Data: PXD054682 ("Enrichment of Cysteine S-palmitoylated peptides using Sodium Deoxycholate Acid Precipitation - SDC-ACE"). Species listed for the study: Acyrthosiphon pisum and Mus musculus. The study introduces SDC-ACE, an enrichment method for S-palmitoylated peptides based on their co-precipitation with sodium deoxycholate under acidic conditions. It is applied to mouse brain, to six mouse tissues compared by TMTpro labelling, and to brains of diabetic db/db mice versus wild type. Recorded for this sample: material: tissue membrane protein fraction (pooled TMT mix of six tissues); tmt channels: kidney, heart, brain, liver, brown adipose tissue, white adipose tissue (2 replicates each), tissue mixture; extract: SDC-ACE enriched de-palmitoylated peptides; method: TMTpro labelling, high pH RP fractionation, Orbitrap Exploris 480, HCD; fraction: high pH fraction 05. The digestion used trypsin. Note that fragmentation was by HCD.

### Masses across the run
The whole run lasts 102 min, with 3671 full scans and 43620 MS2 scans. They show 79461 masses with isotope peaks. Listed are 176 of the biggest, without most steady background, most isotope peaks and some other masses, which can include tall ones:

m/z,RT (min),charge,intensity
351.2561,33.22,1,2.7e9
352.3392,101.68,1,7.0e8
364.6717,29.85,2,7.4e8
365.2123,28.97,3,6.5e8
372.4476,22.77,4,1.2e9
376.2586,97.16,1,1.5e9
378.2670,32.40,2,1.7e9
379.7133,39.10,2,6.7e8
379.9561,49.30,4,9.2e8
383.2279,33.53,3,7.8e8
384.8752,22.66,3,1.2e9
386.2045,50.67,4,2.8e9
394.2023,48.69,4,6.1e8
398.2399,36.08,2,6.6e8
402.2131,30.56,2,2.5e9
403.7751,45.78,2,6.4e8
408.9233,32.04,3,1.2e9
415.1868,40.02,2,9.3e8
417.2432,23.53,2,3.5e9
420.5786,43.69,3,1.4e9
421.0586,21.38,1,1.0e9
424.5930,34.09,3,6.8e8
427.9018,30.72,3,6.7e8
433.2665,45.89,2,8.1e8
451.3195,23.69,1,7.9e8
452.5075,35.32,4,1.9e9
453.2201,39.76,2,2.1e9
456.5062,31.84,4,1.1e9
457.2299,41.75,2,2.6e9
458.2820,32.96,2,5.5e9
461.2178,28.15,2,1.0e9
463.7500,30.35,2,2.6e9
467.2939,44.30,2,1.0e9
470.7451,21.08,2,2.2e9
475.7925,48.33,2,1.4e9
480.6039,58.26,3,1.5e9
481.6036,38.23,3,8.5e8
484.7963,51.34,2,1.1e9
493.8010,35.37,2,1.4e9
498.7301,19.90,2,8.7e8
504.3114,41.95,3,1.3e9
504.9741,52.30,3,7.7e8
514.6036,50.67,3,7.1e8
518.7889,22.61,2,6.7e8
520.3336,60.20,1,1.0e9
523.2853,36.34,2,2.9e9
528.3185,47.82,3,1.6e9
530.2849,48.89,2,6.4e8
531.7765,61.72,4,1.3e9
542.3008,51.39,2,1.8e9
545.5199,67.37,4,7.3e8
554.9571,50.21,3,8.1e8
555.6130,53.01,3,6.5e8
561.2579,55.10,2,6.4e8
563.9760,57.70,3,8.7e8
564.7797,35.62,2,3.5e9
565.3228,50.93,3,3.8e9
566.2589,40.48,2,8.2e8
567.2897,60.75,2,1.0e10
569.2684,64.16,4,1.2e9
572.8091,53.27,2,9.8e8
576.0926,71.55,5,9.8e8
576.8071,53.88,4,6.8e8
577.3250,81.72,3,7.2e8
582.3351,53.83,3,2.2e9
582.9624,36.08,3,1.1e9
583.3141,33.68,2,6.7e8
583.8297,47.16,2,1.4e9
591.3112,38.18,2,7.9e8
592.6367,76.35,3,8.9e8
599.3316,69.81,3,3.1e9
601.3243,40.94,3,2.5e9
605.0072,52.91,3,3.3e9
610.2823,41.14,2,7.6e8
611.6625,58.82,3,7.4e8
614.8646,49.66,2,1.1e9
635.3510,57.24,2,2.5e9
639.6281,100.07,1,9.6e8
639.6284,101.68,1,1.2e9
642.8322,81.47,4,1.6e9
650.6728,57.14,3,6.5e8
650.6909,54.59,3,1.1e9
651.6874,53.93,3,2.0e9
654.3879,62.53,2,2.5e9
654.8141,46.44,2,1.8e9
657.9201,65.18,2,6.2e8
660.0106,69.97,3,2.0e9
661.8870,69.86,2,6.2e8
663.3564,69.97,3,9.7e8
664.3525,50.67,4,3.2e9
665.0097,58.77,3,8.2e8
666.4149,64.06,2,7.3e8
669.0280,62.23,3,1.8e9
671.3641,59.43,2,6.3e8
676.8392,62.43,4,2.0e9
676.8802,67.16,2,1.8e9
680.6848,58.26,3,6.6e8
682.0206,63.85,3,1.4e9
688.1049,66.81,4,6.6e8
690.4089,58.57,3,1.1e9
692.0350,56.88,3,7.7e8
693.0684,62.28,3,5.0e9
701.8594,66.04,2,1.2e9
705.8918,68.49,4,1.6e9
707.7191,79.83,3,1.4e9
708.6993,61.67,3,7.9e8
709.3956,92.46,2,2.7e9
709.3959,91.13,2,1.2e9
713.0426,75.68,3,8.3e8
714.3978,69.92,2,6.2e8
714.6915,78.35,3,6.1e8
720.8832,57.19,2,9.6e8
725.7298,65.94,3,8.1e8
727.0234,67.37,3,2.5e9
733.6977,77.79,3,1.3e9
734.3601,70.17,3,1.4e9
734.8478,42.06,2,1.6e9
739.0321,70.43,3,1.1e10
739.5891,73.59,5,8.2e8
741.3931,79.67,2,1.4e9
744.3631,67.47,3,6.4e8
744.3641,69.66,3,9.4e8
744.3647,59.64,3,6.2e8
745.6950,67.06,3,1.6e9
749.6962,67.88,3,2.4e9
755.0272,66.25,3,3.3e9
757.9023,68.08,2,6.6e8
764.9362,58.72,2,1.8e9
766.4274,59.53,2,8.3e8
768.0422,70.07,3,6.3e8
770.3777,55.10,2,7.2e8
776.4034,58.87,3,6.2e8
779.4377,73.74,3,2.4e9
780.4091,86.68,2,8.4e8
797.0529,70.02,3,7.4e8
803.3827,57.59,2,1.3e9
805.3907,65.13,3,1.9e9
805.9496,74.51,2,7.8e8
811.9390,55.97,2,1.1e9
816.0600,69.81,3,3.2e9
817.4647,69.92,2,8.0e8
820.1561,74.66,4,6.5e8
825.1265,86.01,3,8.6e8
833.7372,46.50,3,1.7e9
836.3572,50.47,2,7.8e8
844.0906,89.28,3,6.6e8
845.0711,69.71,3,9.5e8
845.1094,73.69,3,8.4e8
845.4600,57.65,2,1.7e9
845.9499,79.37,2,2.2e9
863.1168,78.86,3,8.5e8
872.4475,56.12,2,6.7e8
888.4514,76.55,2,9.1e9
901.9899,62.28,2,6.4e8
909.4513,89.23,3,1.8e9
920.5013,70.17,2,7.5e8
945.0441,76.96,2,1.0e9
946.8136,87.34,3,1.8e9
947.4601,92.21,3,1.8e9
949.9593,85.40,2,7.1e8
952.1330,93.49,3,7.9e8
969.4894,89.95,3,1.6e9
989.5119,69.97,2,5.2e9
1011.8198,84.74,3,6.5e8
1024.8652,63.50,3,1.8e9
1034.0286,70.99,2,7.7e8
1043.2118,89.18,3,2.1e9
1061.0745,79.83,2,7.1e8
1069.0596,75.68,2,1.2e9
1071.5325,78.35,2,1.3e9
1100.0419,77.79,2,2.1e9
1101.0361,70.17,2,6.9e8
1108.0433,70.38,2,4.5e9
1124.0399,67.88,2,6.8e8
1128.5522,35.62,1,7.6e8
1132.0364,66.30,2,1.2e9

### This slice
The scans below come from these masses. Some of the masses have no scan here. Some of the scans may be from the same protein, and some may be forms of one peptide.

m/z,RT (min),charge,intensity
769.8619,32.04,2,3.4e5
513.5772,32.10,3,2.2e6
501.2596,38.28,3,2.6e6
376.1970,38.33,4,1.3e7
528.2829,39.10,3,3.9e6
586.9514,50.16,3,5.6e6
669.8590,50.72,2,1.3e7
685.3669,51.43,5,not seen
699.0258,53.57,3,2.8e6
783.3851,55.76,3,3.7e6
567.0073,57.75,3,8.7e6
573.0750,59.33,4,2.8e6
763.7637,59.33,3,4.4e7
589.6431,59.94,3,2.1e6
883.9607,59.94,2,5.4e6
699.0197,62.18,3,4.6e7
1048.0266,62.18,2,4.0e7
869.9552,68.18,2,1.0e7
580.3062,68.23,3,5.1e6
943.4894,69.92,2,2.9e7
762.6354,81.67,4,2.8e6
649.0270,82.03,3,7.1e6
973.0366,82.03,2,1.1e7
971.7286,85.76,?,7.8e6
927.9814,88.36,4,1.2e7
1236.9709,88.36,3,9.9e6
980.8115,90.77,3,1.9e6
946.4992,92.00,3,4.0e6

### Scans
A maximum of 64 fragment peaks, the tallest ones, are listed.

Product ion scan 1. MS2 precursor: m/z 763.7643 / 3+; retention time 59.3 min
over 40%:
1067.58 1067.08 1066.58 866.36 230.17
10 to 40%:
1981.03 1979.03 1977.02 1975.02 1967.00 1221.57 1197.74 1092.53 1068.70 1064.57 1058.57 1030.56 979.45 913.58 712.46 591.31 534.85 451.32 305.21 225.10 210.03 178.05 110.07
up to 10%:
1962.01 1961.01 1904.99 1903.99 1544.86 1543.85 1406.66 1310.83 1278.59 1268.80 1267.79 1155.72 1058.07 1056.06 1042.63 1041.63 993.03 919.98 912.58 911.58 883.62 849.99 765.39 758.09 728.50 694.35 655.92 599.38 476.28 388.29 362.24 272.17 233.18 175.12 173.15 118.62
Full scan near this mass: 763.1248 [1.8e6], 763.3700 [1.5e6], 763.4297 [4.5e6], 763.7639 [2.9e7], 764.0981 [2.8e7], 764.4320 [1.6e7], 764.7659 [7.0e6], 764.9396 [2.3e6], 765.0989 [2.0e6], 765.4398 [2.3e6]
Matched peaks: y1 (451.32), y2 (883.62), y4 (1068.70), y4^2 (534.85), y5 (1197.74), y5^2 (599.38), y6 (1310.83), y6^2 (655.92), y7^2 (712.46), y9^2 (849.99), b1 (362.24), b2 (476.28), b3 (591.31), b5 (866.36), b6 (979.45), b7 (1092.53), b8 (1221.57), b9 (1278.59), b10 (1406.66), b11^2 (919.98), parent-17^3 (758.09), cleaved tag (305.21)
Proposed sequence: (+304.21)-GNDC(+57.02)DLLEGQK(+304.21)K(+304.21)
Confidence: 99%
Source protein: Protein odr-4 homolog (Odr4, Q4PJX1)

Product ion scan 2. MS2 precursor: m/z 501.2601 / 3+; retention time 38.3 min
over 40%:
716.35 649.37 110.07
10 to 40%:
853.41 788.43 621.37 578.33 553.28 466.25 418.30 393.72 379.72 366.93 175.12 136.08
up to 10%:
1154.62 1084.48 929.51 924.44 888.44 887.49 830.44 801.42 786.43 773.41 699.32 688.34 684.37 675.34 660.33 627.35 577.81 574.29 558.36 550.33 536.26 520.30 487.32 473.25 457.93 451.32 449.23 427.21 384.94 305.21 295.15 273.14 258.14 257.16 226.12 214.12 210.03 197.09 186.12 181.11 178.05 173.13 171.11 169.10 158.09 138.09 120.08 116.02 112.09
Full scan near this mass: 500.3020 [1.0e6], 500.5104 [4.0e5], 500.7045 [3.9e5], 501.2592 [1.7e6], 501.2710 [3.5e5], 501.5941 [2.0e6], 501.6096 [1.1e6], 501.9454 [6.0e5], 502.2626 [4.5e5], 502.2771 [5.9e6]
Matched peaks: y1 (175.12), y4 (466.25), y5 (553.28), y6 (716.35), y7 (853.41), y7^2 (427.21), y8 (924.44), y9 (1084.48), b1 (418.30), b2 (578.33), b3 (649.37), b4 (786.43), b4^2 (393.72), y1-17 (158.09), y2-17 (295.15), y4-17 (449.23), y5-17 (536.26), y6-17 (699.32), a2 (550.33), a3 (621.37), H immonium (110.07), R-17 immonium (112.09), Y immonium (136.08), cleaved tag (305.21)
Proposed sequence: (+304.21)-LC(+57.02)AHYSPGHR
Confidence: 99%
Source protein: FERM, ARHGEF and pleckstrin domain-containing protein 2 (Farp2, Q91VS8)

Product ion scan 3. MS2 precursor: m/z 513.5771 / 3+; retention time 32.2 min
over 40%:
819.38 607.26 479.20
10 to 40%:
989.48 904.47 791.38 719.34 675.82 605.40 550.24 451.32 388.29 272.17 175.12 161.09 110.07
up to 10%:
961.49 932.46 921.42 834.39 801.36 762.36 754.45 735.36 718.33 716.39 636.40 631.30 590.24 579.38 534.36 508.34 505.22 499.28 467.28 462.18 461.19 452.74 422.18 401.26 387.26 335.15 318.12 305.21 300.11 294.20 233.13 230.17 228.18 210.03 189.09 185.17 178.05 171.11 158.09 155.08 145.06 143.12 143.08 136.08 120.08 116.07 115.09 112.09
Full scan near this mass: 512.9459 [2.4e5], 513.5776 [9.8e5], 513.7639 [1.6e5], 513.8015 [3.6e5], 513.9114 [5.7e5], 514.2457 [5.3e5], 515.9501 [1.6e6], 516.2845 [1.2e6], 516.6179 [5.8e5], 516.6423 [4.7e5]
Matched peaks: y1 (175.12), y2 (335.15), y3 (422.18), y4 (479.20), y5 (550.24), y6 (607.26), y9 (834.39), y10 (921.42), y13^2 (675.82), y14^2 (719.34), b2 (189.09), b4 (505.22), b7 (762.36), b8 (819.38), b9 (932.46), b10 (989.48), y1-17 (158.09), y2-17 (318.12), y4-18 (461.19), y4-17 (462.18), y6-17 (590.24), b8-18 (801.36), a2 (161.09), a8 (791.38), a9 (904.47), a10 (961.49), internal GL-28 (143.12), internal SG (145.06), internal GL (171.11), R-17 immonium (112.09)
Proposed sequence: TSC(+57.02)RLSGGLGAGSC(+57.02)R
Confidence: 99%
Source protein: Keratin, type I cytoskeletal 17 (KRT17, Q04695, Homo sapiens) (or a close relative), a common contaminant

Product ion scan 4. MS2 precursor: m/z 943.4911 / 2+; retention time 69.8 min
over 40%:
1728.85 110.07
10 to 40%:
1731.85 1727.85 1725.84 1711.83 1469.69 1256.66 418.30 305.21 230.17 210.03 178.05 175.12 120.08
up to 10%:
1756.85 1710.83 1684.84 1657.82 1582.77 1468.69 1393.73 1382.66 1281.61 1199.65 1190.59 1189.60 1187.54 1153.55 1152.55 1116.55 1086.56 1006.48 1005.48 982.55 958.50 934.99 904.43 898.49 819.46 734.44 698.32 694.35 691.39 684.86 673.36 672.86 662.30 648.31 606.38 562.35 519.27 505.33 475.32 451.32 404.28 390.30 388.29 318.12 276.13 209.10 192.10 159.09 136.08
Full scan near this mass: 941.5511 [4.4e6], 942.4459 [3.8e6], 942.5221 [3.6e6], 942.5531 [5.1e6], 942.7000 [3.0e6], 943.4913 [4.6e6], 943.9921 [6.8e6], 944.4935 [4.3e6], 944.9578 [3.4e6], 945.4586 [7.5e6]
Matched peaks: y1 (175.12), y4 (519.27), y5 (648.31), y8 (904.43), y9 (1005.48), y10 (1152.55), y13 (1468.69), b1 (418.30), b2 (505.33), b3 (606.38), b4 (734.44), b6 (982.55), y2-17 (318.12), a1 (390.30), parent-17^2 (934.99), F immonium (120.08), cleaved tag (305.21), y9 M+1 (1006.48)
Proposed sequence: (+304.21)-LSTQFTAANELAC(+57.02)R
Confidence: 99%
Source protein: Perilipin-1 (Plin1, Q8CGN5)

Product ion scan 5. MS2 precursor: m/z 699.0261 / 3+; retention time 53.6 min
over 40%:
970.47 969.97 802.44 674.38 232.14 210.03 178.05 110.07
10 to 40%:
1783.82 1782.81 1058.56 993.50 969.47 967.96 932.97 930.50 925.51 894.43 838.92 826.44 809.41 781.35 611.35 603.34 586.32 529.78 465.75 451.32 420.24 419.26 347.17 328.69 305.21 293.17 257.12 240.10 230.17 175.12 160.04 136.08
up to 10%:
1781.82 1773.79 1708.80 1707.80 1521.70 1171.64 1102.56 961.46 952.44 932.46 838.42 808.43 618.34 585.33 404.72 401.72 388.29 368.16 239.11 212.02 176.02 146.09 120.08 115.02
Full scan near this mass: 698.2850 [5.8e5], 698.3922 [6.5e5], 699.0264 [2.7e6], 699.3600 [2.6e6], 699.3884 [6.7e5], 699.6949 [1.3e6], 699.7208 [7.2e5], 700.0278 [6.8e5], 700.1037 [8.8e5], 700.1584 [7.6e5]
Matched peaks: y1 (175.12), y2 (232.14), y3 (347.17), y6 (1102.56), y12^2 (838.42), b1 (420.24), b5 (781.35), b6 (894.43), b7 (993.50), b11^2 (932.46), Y immonium (136.08), cleaved tag (305.21), y12^2 M+1 (838.92), b11^2 M+1 (932.97)
Proposed sequence: (+304.21)-DGGSC(+57.02)LVYC(+57.02)K(+304.21)N(+0.98)GR
Confidence: 99%
Source protein: Dual specificity phosphatase 28 (Dusp28, Q8BTR5)

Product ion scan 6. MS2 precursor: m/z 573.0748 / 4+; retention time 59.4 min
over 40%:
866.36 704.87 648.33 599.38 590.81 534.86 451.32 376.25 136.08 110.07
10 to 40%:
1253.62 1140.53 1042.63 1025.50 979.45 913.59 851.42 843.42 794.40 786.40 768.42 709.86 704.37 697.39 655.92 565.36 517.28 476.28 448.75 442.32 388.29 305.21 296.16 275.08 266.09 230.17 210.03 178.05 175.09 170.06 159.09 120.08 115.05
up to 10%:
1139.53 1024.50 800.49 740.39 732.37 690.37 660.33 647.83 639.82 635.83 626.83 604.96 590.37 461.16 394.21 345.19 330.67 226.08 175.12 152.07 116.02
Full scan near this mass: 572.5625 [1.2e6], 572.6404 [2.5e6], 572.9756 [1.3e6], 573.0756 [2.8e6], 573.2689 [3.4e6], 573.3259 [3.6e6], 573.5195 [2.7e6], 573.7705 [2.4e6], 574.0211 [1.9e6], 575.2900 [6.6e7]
The same neutral mass as scan 1, in a different charge state and at about the same time. Recurring here: that scan's b2, b5, b6, y1, y4^2, y5^2 and y6^2.
Matched peaks: y1 (451.32), y2^2 (442.32), y4^2 (534.86), y5^2 (599.38), y6^2 (655.92), b2 (476.28), b5 (866.36), b6 (979.45), y5-18^2 (590.37), cleaved tag (305.21)
Proposed sequence: (+304.21)-GNDC(+57.02)DLLEGQK(+304.21)K(+304.21)
Confidence: 99%
Source protein: Protein odr-4 homolog (Odr4, Q4PJX1)

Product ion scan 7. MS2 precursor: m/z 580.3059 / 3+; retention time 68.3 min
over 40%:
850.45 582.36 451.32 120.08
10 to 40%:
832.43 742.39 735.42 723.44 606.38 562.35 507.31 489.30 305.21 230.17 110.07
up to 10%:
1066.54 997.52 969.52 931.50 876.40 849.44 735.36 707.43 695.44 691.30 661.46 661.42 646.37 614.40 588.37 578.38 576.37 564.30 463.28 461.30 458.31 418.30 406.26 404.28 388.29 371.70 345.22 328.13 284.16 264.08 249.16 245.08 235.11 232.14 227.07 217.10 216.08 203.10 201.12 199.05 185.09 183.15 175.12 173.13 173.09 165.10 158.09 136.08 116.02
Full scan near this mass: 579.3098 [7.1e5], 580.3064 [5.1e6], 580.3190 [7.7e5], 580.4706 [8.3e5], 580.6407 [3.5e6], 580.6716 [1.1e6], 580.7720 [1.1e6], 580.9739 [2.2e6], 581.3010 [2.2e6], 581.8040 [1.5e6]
Matched peaks: y1 (451.32), y2 (582.36), y3 (742.39), y3^2 (371.70), b1 (406.26), b2 (507.31), b3 (606.38), b4 (735.42), b5 (850.45), b6 (997.52), b2-18 (489.30), b3-18 (588.37), b5-18 (832.43), a3 (578.38), a4 (707.43), a6 (969.52), internal TV-28 (173.13), internal TV (201.12), internal ED-18 (227.07), internal ED (245.08), F immonium (120.08), cleaved tag (305.21)
Proposed sequence: (+304.21)-TTVEDFC(+57.02)MK(+304.21)
Confidence: 99%
Source protein: Developmentally-regulated GTP-binding protein 1 (Drg1, P32233)

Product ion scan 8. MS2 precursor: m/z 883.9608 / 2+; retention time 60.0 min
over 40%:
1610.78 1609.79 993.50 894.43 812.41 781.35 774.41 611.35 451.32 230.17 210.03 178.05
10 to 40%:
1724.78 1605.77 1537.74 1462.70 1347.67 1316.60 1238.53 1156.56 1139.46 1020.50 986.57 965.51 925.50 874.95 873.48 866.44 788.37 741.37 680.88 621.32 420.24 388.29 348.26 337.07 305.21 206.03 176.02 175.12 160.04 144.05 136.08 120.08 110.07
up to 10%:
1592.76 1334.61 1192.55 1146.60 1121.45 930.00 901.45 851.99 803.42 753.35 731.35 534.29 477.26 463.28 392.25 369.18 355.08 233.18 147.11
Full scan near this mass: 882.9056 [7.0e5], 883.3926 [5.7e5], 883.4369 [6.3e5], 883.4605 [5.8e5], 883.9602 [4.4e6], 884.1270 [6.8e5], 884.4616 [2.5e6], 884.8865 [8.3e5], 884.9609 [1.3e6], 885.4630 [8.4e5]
Compared with scan 5, this peptide measures about 328.15 Da lighter. The peaks in common include that scan's b1, b5, b6 and b7. Shifted by that mass: that scan's y6 to 774.41 (y3 here).
Matched peaks: y1 (451.32), y2 (611.35), y3 (774.41), y4 (873.48), y5 (986.57), y6 (1146.60), y9 (1347.67), b1 (420.24), b2 (477.26), b3 (534.29), b4 (621.32), b5 (781.35), b6 (894.43), b7 (993.50), b8 (1156.56), b9 (1316.60), a1 (392.25), a5 (753.35), a6 (866.44), a7 (965.51), parent-18^2 (874.95), Y immonium (136.08), cleaved tag (305.21)
Proposed sequence: (+304.21)-DGGSC(+57.02)LVYC(+57.02)K(+304.21)
Confidence: 99%
Source protein: Dual specificity phosphatase 28 (Dusp28, Q8BTR5)

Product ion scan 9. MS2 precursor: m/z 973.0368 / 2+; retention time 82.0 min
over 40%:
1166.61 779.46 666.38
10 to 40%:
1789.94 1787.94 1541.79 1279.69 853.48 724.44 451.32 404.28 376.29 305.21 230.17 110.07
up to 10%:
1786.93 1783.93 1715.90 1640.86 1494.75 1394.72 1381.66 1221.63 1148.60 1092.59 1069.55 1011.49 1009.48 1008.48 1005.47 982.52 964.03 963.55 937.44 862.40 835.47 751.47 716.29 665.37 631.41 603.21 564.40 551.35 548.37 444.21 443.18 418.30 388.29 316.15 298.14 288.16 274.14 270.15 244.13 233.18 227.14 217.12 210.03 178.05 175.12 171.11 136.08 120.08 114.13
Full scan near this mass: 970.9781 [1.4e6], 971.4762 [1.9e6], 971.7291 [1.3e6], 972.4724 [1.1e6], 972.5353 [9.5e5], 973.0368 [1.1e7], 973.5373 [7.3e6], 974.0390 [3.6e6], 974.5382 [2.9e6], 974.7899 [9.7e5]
Matched peaks: y1 (451.32), y2 (564.40), y3 (724.44), y4 (853.48), y5 (982.52), y6 (1069.55), y7 (1166.61), y8 (1279.69), y9 (1394.72), y10 (1541.79), b1 (404.28), b2 (551.35), b3 (666.38), b4 (779.46), b6 (963.55), b7 (1092.59), b8 (1221.63), b9 (1381.66), b10 (1494.75), y4-18 (835.47), y7-18 (1148.60), a1 (376.29), a4 (751.47), parent-18^2 (964.03), internal PSEE (443.18), internal PSEEC(+57.02) (603.21), internal PSEEC(+57.02)I (716.29), F immonium (120.08), cleaved tag (305.21)
Proposed sequence: (+304.21)-VFDIPSEEC(+57.02)IK(+304.21)
Confidence: 99%
Source protein: Translation factor Guf1, mitochondrial (Guf1, Q8C3X4)

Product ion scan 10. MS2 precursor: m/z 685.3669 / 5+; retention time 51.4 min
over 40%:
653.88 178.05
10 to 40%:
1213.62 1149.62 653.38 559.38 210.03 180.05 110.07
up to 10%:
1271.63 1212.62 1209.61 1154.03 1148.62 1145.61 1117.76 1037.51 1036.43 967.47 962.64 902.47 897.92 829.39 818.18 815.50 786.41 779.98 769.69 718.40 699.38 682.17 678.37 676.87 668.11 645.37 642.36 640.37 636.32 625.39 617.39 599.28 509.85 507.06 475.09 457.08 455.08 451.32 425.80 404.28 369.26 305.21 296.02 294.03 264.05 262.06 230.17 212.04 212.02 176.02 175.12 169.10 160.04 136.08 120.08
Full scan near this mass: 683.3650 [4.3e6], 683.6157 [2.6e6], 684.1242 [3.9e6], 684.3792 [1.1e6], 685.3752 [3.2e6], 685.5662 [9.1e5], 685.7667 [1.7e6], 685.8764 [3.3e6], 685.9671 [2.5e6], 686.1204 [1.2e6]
Matched peaks: y1 (175.12), y5 (642.36), y6 (699.38), y7 (786.41), y10 (1037.51), y12 (1271.63), y12^2 (636.32), y16^2 (829.39), y17^2 (897.92), b1^2 (369.26), b2^2 (425.80), b4^2 (509.85), b5 (1117.76), b5^2 (559.38), H immonium (110.07), cleaved tag (305.21)
Proposed sequence: (+304.21)-K(+304.21)IPAVPNGTAAHGEAEPHGGHSGPELQR
Confidence: 90%
Source protein: Sodium-driven chloride bicarbonate exchanger (Slc4a10, Q5DTL9)

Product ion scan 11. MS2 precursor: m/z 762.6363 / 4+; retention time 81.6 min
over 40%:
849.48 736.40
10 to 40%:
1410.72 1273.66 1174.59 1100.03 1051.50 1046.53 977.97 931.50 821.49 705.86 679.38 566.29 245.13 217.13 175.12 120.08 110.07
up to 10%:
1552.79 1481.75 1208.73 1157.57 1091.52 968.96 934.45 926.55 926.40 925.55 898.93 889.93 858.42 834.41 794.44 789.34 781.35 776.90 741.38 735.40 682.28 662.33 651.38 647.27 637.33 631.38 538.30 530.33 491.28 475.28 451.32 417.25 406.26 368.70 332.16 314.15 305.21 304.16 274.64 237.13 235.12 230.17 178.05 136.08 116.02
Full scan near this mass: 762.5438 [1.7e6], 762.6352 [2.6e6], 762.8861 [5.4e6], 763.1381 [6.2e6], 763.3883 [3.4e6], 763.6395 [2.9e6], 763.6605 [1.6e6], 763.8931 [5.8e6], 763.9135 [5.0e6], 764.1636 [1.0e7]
Matched peaks: y1 (175.12), y2 (304.16), y3 (417.25), y4 (530.33), y5 (631.38), y6 (794.44), y7 (931.50), y8 (1046.53), y9 (1174.59), y10 (1273.66), y10^2 (637.33), y11 (1410.72), y11^2 (705.86), y12 (1481.75), y12^2 (741.38), y13 (1552.79), y13^2 (776.90), y14^2 (834.41), y15^2 (898.93), y16^2 (934.45), y17^2 (977.97), y18^2 (1051.50), y19^2 (1100.03), b1 (406.26), b2 (566.29), b3 (679.38), b4 (736.40), b5 (849.48), y9-17 (1157.57), y15-18^2 (889.93), y17-18^2 (968.96), y19-17^2 (1091.52), a2 (538.30), a3 (651.38), a5 (821.49), internal PF-28 (217.13), internal HV (237.13), internal PF (245.13), internal PFS-18 (314.15), internal PFS (332.16), internal PFSAED (647.27), H immonium (110.07), F immonium (120.08), Y immonium (136.08), cleaved tag (305.21)
Proposed sequence: (+304.21)-TC(+57.02)IGLPFSAEDAAHVQDHYTLLER
Confidence: 99%
Source protein: Spermatogenesis-defective protein 39 homolog (Vipas39, Q8BGQ1)

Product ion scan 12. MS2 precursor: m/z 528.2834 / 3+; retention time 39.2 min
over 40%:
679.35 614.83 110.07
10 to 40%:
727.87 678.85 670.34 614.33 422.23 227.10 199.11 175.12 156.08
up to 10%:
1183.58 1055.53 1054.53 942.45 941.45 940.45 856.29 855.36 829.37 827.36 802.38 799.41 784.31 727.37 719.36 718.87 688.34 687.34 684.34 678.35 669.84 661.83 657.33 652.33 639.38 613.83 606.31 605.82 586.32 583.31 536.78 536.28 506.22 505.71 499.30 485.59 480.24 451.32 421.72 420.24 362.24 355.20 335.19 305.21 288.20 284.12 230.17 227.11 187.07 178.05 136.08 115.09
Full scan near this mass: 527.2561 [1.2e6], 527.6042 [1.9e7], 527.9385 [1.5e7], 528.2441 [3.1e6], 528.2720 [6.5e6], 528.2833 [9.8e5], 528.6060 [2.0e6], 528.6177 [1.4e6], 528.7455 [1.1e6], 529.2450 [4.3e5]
Matched peaks: y1 (451.32), y3 (639.38), y4 (799.41), b1 (362.24), b2 (499.30), b4-18^2 (335.19), H immonium (110.07), cleaved tag (305.21)
Proposed sequence: (+304.21)-GHTSPC(+57.02)GMK(+304.21)
Confidence: 90%
Source protein: Sodium-driven chloride bicarbonate exchanger (Slc4a10, Q5DTL9)

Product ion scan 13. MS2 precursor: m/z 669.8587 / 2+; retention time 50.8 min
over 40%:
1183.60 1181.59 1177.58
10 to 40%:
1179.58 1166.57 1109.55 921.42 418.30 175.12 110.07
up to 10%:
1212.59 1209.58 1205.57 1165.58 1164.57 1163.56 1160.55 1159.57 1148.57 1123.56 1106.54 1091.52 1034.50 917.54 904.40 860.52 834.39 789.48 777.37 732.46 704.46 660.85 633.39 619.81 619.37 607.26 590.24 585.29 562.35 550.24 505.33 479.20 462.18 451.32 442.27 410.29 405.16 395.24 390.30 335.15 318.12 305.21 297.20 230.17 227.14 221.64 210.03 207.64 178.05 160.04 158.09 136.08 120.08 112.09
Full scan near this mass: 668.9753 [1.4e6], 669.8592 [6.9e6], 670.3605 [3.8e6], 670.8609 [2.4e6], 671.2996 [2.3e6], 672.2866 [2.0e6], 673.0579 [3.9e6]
Against scan 3, the neutral mass is about 200.01 Da lighter. The peaks in common include that scan's y1, y2, y4, y5, y6, y9 and y10. Shifted by that mass: that scan's b7 to 562.35 (b3 here), b8 to 619.37 (b4 here), b9 to 732.46 (b5 here), b10 to 789.48 (b6 here).
Matched peaks: y1 (175.12), y2 (335.15), y4 (479.20), y5 (550.24), y6 (607.26), y8 (777.37), y9 (834.39), y10 (921.42), b1 (418.30), b2 (505.33), b3 (562.35), b4 (619.37), b5 (732.46), b6 (789.48), b7 (860.52), b8 (917.54), y1-17 (158.09), y2-17 (318.12), y3-17 (405.16), y4-17 (462.18), y6-17 (590.24), y10-17 (904.40), a1 (390.30), a5 (704.46), parent-18^2 (660.85), R-17 immonium (112.09), cleaved tag (305.21)
Proposed sequence: (+304.21)-LSGGLGAGSC(+57.02)R
Confidence: 99%
Source protein: Keratin, type I cytoskeletal 17 (KRT17, Q04695, Homo sapiens) (or a close relative), a common contaminant

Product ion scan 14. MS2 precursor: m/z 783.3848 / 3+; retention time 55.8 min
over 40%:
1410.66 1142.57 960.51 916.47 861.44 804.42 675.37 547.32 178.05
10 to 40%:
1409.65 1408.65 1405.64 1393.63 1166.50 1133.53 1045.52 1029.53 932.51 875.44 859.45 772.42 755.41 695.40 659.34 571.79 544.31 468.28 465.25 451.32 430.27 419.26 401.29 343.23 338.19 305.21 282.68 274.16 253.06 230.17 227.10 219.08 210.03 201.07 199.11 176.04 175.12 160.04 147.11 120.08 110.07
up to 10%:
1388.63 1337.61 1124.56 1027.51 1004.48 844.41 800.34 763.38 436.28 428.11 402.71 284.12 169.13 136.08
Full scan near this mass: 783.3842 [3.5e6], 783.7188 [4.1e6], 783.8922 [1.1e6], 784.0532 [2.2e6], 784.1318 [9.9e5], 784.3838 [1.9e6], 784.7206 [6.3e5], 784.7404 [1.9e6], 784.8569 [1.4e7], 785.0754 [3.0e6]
Matched peaks: no ion series assigned
Proposed sequence: unknown

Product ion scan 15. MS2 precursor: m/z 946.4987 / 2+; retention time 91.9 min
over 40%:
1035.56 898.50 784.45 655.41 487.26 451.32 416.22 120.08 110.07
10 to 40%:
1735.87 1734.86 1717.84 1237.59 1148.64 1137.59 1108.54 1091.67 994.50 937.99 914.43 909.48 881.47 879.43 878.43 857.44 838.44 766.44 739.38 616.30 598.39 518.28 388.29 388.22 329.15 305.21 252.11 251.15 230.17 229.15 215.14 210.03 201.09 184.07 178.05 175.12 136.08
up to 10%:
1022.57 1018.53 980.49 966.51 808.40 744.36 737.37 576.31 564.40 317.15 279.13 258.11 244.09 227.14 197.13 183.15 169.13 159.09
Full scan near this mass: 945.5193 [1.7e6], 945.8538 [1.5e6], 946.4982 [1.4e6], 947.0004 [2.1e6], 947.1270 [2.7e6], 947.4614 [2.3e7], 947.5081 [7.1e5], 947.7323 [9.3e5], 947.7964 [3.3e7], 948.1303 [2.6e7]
Matched peaks: no ion series assigned
Proposed sequence: no peptide assigned

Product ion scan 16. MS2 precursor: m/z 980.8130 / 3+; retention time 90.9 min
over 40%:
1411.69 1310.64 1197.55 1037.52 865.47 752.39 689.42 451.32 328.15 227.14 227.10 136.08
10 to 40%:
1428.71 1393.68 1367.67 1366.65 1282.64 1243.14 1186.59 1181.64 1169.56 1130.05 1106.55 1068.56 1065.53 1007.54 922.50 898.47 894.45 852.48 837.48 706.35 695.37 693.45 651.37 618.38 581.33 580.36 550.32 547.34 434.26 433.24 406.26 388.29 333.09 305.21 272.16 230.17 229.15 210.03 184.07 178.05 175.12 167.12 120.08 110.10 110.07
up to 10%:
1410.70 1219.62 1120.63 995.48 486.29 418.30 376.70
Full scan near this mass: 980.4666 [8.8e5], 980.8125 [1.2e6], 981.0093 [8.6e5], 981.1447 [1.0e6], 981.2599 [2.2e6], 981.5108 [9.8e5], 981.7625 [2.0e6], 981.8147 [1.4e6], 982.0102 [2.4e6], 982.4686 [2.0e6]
Matched peaks: no ion series assigned
Proposed sequence: no reliable match

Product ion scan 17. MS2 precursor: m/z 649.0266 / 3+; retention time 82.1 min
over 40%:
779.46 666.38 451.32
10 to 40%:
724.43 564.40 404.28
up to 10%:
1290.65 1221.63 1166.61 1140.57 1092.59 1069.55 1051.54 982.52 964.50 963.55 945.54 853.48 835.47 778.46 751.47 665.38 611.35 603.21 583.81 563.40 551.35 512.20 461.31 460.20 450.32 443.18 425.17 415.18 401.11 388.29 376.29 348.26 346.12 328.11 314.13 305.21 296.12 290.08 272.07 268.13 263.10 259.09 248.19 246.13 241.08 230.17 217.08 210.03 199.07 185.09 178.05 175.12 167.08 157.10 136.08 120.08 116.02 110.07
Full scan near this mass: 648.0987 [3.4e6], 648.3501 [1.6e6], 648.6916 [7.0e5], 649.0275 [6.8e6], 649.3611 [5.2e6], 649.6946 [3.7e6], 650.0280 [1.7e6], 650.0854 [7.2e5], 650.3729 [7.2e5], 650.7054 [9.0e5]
The same neutral mass as scan 9, in a different charge state and at about the same time. Shared peaks include scan 9's b8, y1, y2, y3, y4, y5, y6 and y7.
Matched peaks: y1 (451.32), y2 (564.40), y3 (724.43), y4 (853.48), y5 (982.52), y6 (1069.55), y7 (1166.61), y7^2 (583.81), b1 (404.28), b2 (551.35), b3 (666.38), b4 (779.46), b6 (963.55), b7 (1092.59), b8 (1221.63), y4-18 (835.47), y6-18 (1051.54), b6-18 (945.54), a1 (376.29), a4 (751.47), internal PS-28 (157.10), internal PS-18 (167.08), internal PS (185.09), internal SE-18 (199.07), internal SE (217.08), internal EE-18 (241.08), internal EE (259.09), internal FD (263.10), internal EC(+57.02)-18 (272.07), internal EC(+57.02) (290.08), internal PSE-18 (296.12), internal PSE (314.13), internal SEE-18 (328.11), internal SEE (346.12), internal PSEE (443.18), internal PSEEC(+57.02) (603.21), F immonium (120.08), cleaved tag (305.21)
Proposed sequence: (+304.21)-VFDIPSEEC(+57.02)IK(+304.21)
Confidence: 99%
Source protein: Translation factor Guf1, mitochondrial (Guf1, Q8C3X4)

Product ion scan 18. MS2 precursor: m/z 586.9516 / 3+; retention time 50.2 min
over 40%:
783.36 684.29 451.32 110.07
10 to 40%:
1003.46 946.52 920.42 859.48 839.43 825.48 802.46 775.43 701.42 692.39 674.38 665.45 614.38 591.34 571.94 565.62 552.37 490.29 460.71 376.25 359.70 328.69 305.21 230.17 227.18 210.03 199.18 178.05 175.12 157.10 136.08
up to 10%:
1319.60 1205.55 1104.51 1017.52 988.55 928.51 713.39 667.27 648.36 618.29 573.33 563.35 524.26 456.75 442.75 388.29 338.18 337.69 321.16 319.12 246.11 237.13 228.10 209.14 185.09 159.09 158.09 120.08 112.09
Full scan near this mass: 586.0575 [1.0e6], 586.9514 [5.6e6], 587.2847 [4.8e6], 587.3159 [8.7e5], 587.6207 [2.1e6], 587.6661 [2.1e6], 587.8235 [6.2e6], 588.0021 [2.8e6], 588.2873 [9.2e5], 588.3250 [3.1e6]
Matched peaks: y1 (175.12), y2 (338.18), y3 (524.26), y4 (684.29), y5 (783.36), y6 (920.42), y6^2 (460.71), b1 (376.25), b2 (490.29), b3 (591.34), b4 (692.39), b5 (839.43), b8^2 (618.29), y1-17 (158.09), y2-17 (321.16), y4-17 (667.27), y7-64 (1003.46), y8-64 (1104.51), y9-64 (1205.55), y10-64 (1319.60), b3-18 (573.33), b4-18 (674.38), b5-64 (775.43), a3 (563.35), parent-64^3 (565.62), internal HV-28 (209.14), internal HV (237.13), H immonium (110.07), R-17 immonium (112.09), Y immonium (136.08), W immonium (159.09), cleaved tag (305.21)
Proposed sequence: (+304.21)-ANTTM(+15.99)HVC(+57.02)WYR
Confidence: 99%
Source protein: FERM, ARHGEF and pleckstrin domain-containing protein 2 (Farp2, Q91VS8)

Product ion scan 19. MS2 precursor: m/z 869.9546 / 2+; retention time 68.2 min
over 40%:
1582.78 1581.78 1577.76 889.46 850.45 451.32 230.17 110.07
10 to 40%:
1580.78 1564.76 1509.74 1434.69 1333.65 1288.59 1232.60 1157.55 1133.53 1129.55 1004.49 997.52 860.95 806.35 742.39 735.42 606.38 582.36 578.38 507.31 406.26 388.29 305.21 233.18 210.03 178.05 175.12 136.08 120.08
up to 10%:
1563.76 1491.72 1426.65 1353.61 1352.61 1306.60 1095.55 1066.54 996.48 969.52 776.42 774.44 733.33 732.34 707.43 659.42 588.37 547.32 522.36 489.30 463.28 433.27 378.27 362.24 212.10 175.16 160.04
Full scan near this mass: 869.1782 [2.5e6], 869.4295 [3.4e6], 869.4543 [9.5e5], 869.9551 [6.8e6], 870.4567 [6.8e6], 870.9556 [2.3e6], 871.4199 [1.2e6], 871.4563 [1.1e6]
Same neutral mass as scan 7, in a different charge state and at about the same time. The peaks in common include scan 7's b2, b3, b4, b5, b6, y1, y2 and y3.
Matched peaks: y1 (451.32), y2 (582.36), y3 (742.39), y4 (889.46), y5 (1004.49), y6 (1133.53), y7 (1232.60), y8 (1333.65), b1 (406.26), b2 (507.31), b3 (606.38), b4 (735.42), b5 (850.45), b6 (997.52), b7 (1157.55), b8 (1288.59), b2-18 (489.30), b3-18 (588.37), a1 (378.27), a3 (578.38), a4 (707.43), a6 (969.52), a7 (1129.55), parent-18^2 (860.95), F immonium (120.08), cleaved tag (305.21)
Proposed sequence: (+304.21)-TTVEDFC(+57.02)MK(+304.21)
Confidence: 99%
Source protein: Developmentally-regulated GTP-binding protein 1 (Drg1, P32233)

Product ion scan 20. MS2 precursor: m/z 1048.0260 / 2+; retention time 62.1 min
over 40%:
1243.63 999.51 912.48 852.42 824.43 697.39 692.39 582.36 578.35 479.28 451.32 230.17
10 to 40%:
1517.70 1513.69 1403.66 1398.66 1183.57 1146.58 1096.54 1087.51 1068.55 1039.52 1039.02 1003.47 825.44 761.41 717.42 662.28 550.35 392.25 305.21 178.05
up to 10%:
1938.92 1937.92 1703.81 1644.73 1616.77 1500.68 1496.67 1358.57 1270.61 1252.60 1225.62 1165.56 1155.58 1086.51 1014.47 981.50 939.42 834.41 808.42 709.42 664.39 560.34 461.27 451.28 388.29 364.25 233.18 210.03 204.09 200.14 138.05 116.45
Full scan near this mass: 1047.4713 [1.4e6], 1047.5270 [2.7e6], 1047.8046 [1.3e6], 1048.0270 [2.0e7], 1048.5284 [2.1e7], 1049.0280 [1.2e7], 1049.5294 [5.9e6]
Matched peaks: y1 (451.32), y2 (582.36), y3 (697.39), y4 (825.44), y5 (912.48), y6 (999.51), y7 (1146.58), y8 (1243.63), y9 (1403.66), y10 (1517.70), y11 (1616.77), y12 (1703.81), b1 (392.25), b2 (479.28), b3 (578.35), b4 (692.39), b5 (852.42), b7 (1096.54), b8 (1183.57), b9 (1270.61), b10 (1398.66), b11 (1513.69), b12 (1644.73), y4-17 (808.42), y6-18 (981.50), y8-18 (1225.62), y10-17 (1500.68), b2-18 (461.27), b3-18 (560.34), b5-18 (834.41), b8-18 (1165.56), b9-18 (1252.60), b11-17 (1496.67), a1 (364.25), a2 (451.28), a3 (550.35), a4 (664.39), a5 (824.43), a7 (1068.55), a8 (1155.58), parent-18^2 (1039.02), parent-17^2 (1039.52), internal PFSSQD (662.28), cleaved tag (305.21)
Proposed sequence: (+304.21)-SSVNC(+57.02)PFSSQDMK(+304.21)
Confidence: 99%
Source protein: ATP-dependent RNA helicase A (Dhx9, O70133)

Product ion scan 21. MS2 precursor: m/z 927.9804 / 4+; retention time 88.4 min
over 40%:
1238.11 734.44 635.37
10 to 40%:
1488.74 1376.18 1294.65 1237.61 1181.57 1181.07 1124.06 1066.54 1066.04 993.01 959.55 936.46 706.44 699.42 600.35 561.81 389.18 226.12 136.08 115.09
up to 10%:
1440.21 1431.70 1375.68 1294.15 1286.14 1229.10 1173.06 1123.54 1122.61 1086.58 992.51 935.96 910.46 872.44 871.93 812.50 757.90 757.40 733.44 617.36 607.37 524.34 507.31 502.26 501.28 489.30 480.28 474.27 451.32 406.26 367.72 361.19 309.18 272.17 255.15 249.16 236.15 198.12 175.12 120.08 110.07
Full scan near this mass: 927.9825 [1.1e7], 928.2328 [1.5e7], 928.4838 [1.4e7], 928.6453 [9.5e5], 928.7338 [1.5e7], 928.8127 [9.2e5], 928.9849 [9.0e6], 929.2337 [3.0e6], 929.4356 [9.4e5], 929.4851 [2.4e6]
Matched peaks: y1 (175.12), y2 (272.17), y4 (501.28), y5 (600.35), y6 (699.42), y7 (812.50), y9 (1086.58), y13^2 (757.40), y15^2 (871.93), y16^2 (935.96), y17^2 (992.51), y18^2 (1066.04), y19^2 (1123.54), y20^2 (1181.07), y21^2 (1237.61), y22^2 (1294.15), y23^2 (1375.68), b1 (406.26), b2 (507.31), b3 (635.37), b4 (734.44), b6 (959.55), b7 (1122.61), y2-17 (255.15), y21-17^2 (1229.10), b2-18 (489.30), b3-18 (617.36), b22-18^2 (1440.21), a3 (607.37), a4 (706.44), internal PQ-28 (198.12), internal PQ (226.12), internal PQY (389.18), internal PQYI (502.26), F immonium (120.08), Y immonium (136.08), y13^2 M+1 (757.90), y15^2 M+1 (872.44), y16^2 M+1 (936.46), y17^2 M+1 (993.01), y18^2 M+1 (1066.54), y19^2 M+1 (1124.06), y20^2 M+1 (1181.57), y21^2 M+1 (1238.11)
Proposed sequence: (+304.21)-TTQVPQYILDDFIQNDRAAEC(+57.02)NIVVTQPR
Confidence: 99%
Source protein: ATP-dependent RNA helicase A (Dhx9, O70133)

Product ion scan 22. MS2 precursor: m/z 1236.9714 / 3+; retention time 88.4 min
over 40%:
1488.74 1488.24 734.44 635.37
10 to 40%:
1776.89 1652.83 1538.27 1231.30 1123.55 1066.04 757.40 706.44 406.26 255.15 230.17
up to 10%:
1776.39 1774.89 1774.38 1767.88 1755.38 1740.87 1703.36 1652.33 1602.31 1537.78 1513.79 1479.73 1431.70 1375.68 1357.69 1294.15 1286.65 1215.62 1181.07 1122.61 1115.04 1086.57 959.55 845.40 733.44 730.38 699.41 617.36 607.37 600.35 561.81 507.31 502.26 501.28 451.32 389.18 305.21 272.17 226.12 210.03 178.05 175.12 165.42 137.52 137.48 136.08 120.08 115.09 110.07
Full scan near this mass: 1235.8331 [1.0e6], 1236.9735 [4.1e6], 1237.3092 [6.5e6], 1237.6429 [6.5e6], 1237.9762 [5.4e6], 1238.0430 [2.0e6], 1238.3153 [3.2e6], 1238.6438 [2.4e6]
The same neutral mass as scan 21, at another charge and at about the same time. Recurring here: scan 21's y6, y9, y13^2, y18^2, y19^2, y20^2, y22^2 and y23^2.
Matched peaks: y1 (175.12), y2 (272.17), y4 (501.28), y5 (600.35), y6 (699.41), y9 (1086.57), y10 (1215.62), y11 (1286.65), y12 (1357.69), y13 (1513.79), y13^2 (757.40), y18^2 (1066.04), y19^2 (1123.55), y20^2 (1181.07), y22^2 (1294.15), y23^2 (1375.68), y25^2 (1488.24), y26^2 (1537.78), y28^2 (1652.33), b1 (406.26), b2 (507.31), b3 (635.37), b4 (734.44), b6 (959.55), b7 (1122.61), b28^2 (1767.88), y2-17 (255.15), y19-17^2 (1115.04), y25-17^2 (1479.73), b3-18 (617.36), a3 (607.37), a4 (706.44), parent-17^3 (1231.30), internal PQ (226.12), internal PQY (389.18), internal PQYI (502.26), internal PQYILD (730.38), F immonium (120.08), Y immonium (136.08), cleaved tag (305.21), y25^2 M+1 (1488.74), y26^2 M+1 (1538.27), y28^2 M+1 (1652.83)
Proposed sequence: (+304.21)-TTQVPQYILDDFIQNDRAAEC(+57.02)NIVVTQPR
Confidence: 99%
Source protein: ATP-dependent RNA helicase A (Dhx9, O70133)

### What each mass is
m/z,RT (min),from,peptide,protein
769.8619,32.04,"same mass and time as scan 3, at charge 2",TSC(+57.02)RLSGGLGAGSC(+57.02)R,"KRT17 of Homo sapiens (or a close relative), a contaminant"
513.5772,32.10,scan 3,TSC(+57.02)RLSGGLGAGSC(+57.02)R,"KRT17 of Homo sapiens (or a close relative), a contaminant"
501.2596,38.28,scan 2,(+304.21)-LC(+57.02)AHYSPGHR,Farp2
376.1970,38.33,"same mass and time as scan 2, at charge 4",(+304.21)-LC(+57.02)AHYSPGHR,Farp2
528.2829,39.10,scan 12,(+304.21)-GHTSPC(+57.02)GMK(+304.21),Slc4a10
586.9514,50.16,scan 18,(+304.21)-ANTTM(+15.99)HVC(+57.02)WYR,Farp2
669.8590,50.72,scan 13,(+304.21)-LSGGLGAGSC(+57.02)R,"KRT17 of Homo sapiens (or a close relative), a contaminant"
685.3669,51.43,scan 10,(+304.21)-K(+304.21)IPAVPNGTAAHGEAEPHGGHSGPELQR,Slc4a10
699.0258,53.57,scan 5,(+304.21)-DGGSC(+57.02)LVYC(+57.02)K(+304.21)N(+0.98)GR,Dusp28
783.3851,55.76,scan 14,unknown,-
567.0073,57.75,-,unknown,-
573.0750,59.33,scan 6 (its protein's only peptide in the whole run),(+304.21)-GNDC(+57.02)DLLEGQK(+304.21)K(+304.21),Odr4 (rests on one peptide)
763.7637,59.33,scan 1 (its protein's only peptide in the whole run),(+304.21)-GNDC(+57.02)DLLEGQK(+304.21)K(+304.21),Odr4 (rests on one peptide)
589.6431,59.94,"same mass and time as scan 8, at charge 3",(+304.21)-DGGSC(+57.02)LVYC(+57.02)K(+304.21),Dusp28
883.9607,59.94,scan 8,(+304.21)-DGGSC(+57.02)LVYC(+57.02)K(+304.21),Dusp28
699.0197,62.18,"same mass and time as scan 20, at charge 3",(+304.21)-SSVNC(+57.02)PFSSQDMK(+304.21),Dhx9
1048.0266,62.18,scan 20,(+304.21)-SSVNC(+57.02)PFSSQDMK(+304.21),Dhx9
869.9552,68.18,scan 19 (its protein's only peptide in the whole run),(+304.21)-TTVEDFC(+57.02)MK(+304.21),Drg1 (rests on one peptide)
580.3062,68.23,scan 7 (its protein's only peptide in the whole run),(+304.21)-TTVEDFC(+57.02)MK(+304.21),Drg1 (rests on one peptide)
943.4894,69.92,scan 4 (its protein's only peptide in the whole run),(+304.21)-LSTQFTAANELAC(+57.02)R,Plin1 (rests on one peptide)
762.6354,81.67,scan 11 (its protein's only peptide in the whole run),(+304.21)-TC(+57.02)IGLPFSAEDAAHVQDHYTLLER,Vipas39 (rests on one peptide)
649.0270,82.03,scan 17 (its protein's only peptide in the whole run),(+304.21)-VFDIPSEEC(+57.02)IK(+304.21),Guf1 (rests on one peptide)
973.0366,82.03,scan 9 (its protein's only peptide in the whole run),(+304.21)-VFDIPSEEC(+57.02)IK(+304.21),Guf1 (rests on one peptide)
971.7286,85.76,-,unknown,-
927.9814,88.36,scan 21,(+304.21)-TTQVPQYILDDFIQNDRAAEC(+57.02)NIVVTQPR,Dhx9
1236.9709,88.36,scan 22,(+304.21)-TTQVPQYILDDFIQNDRAAEC(+57.02)NIVVTQPR,Dhx9
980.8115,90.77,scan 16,unknown,-
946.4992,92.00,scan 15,unknown,-

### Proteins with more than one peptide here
- Scans 2 and 18: 2 peptides of FERM, ARHGEF and pleckstrin domain-containing protein 2 (Farp2, Q91VS8). These scans cover residues 698-707 and 906-916 of its 1065 residues.
- Scans 3 and 13: 2 peptides of Keratin, type I cytoskeletal 17 (KRT17, Q04695, Homo sapiens), a common contaminant. These scans cover residues 27-41 of its 432 residues.
- Scans 5 and 8: 2 peptides of Dual specificity phosphatase 28 (Dusp28, Q8BTR5). These scans cover residues 87-99 of its 163 residues.
- Scans 10 and 12: 2 peptides of Sodium-driven chloride bicarbonate exchanger (Slc4a10, Q5DTL9). These scans cover residues 294-302 and 451-478 of its 1118 residues.
- Scans 20, 21 and 22: 2 peptides of ATP-dependent RNA helicase A (Dhx9, O70133). These scans cover residues 420-448 and 1027-1039 of its 1380 residues.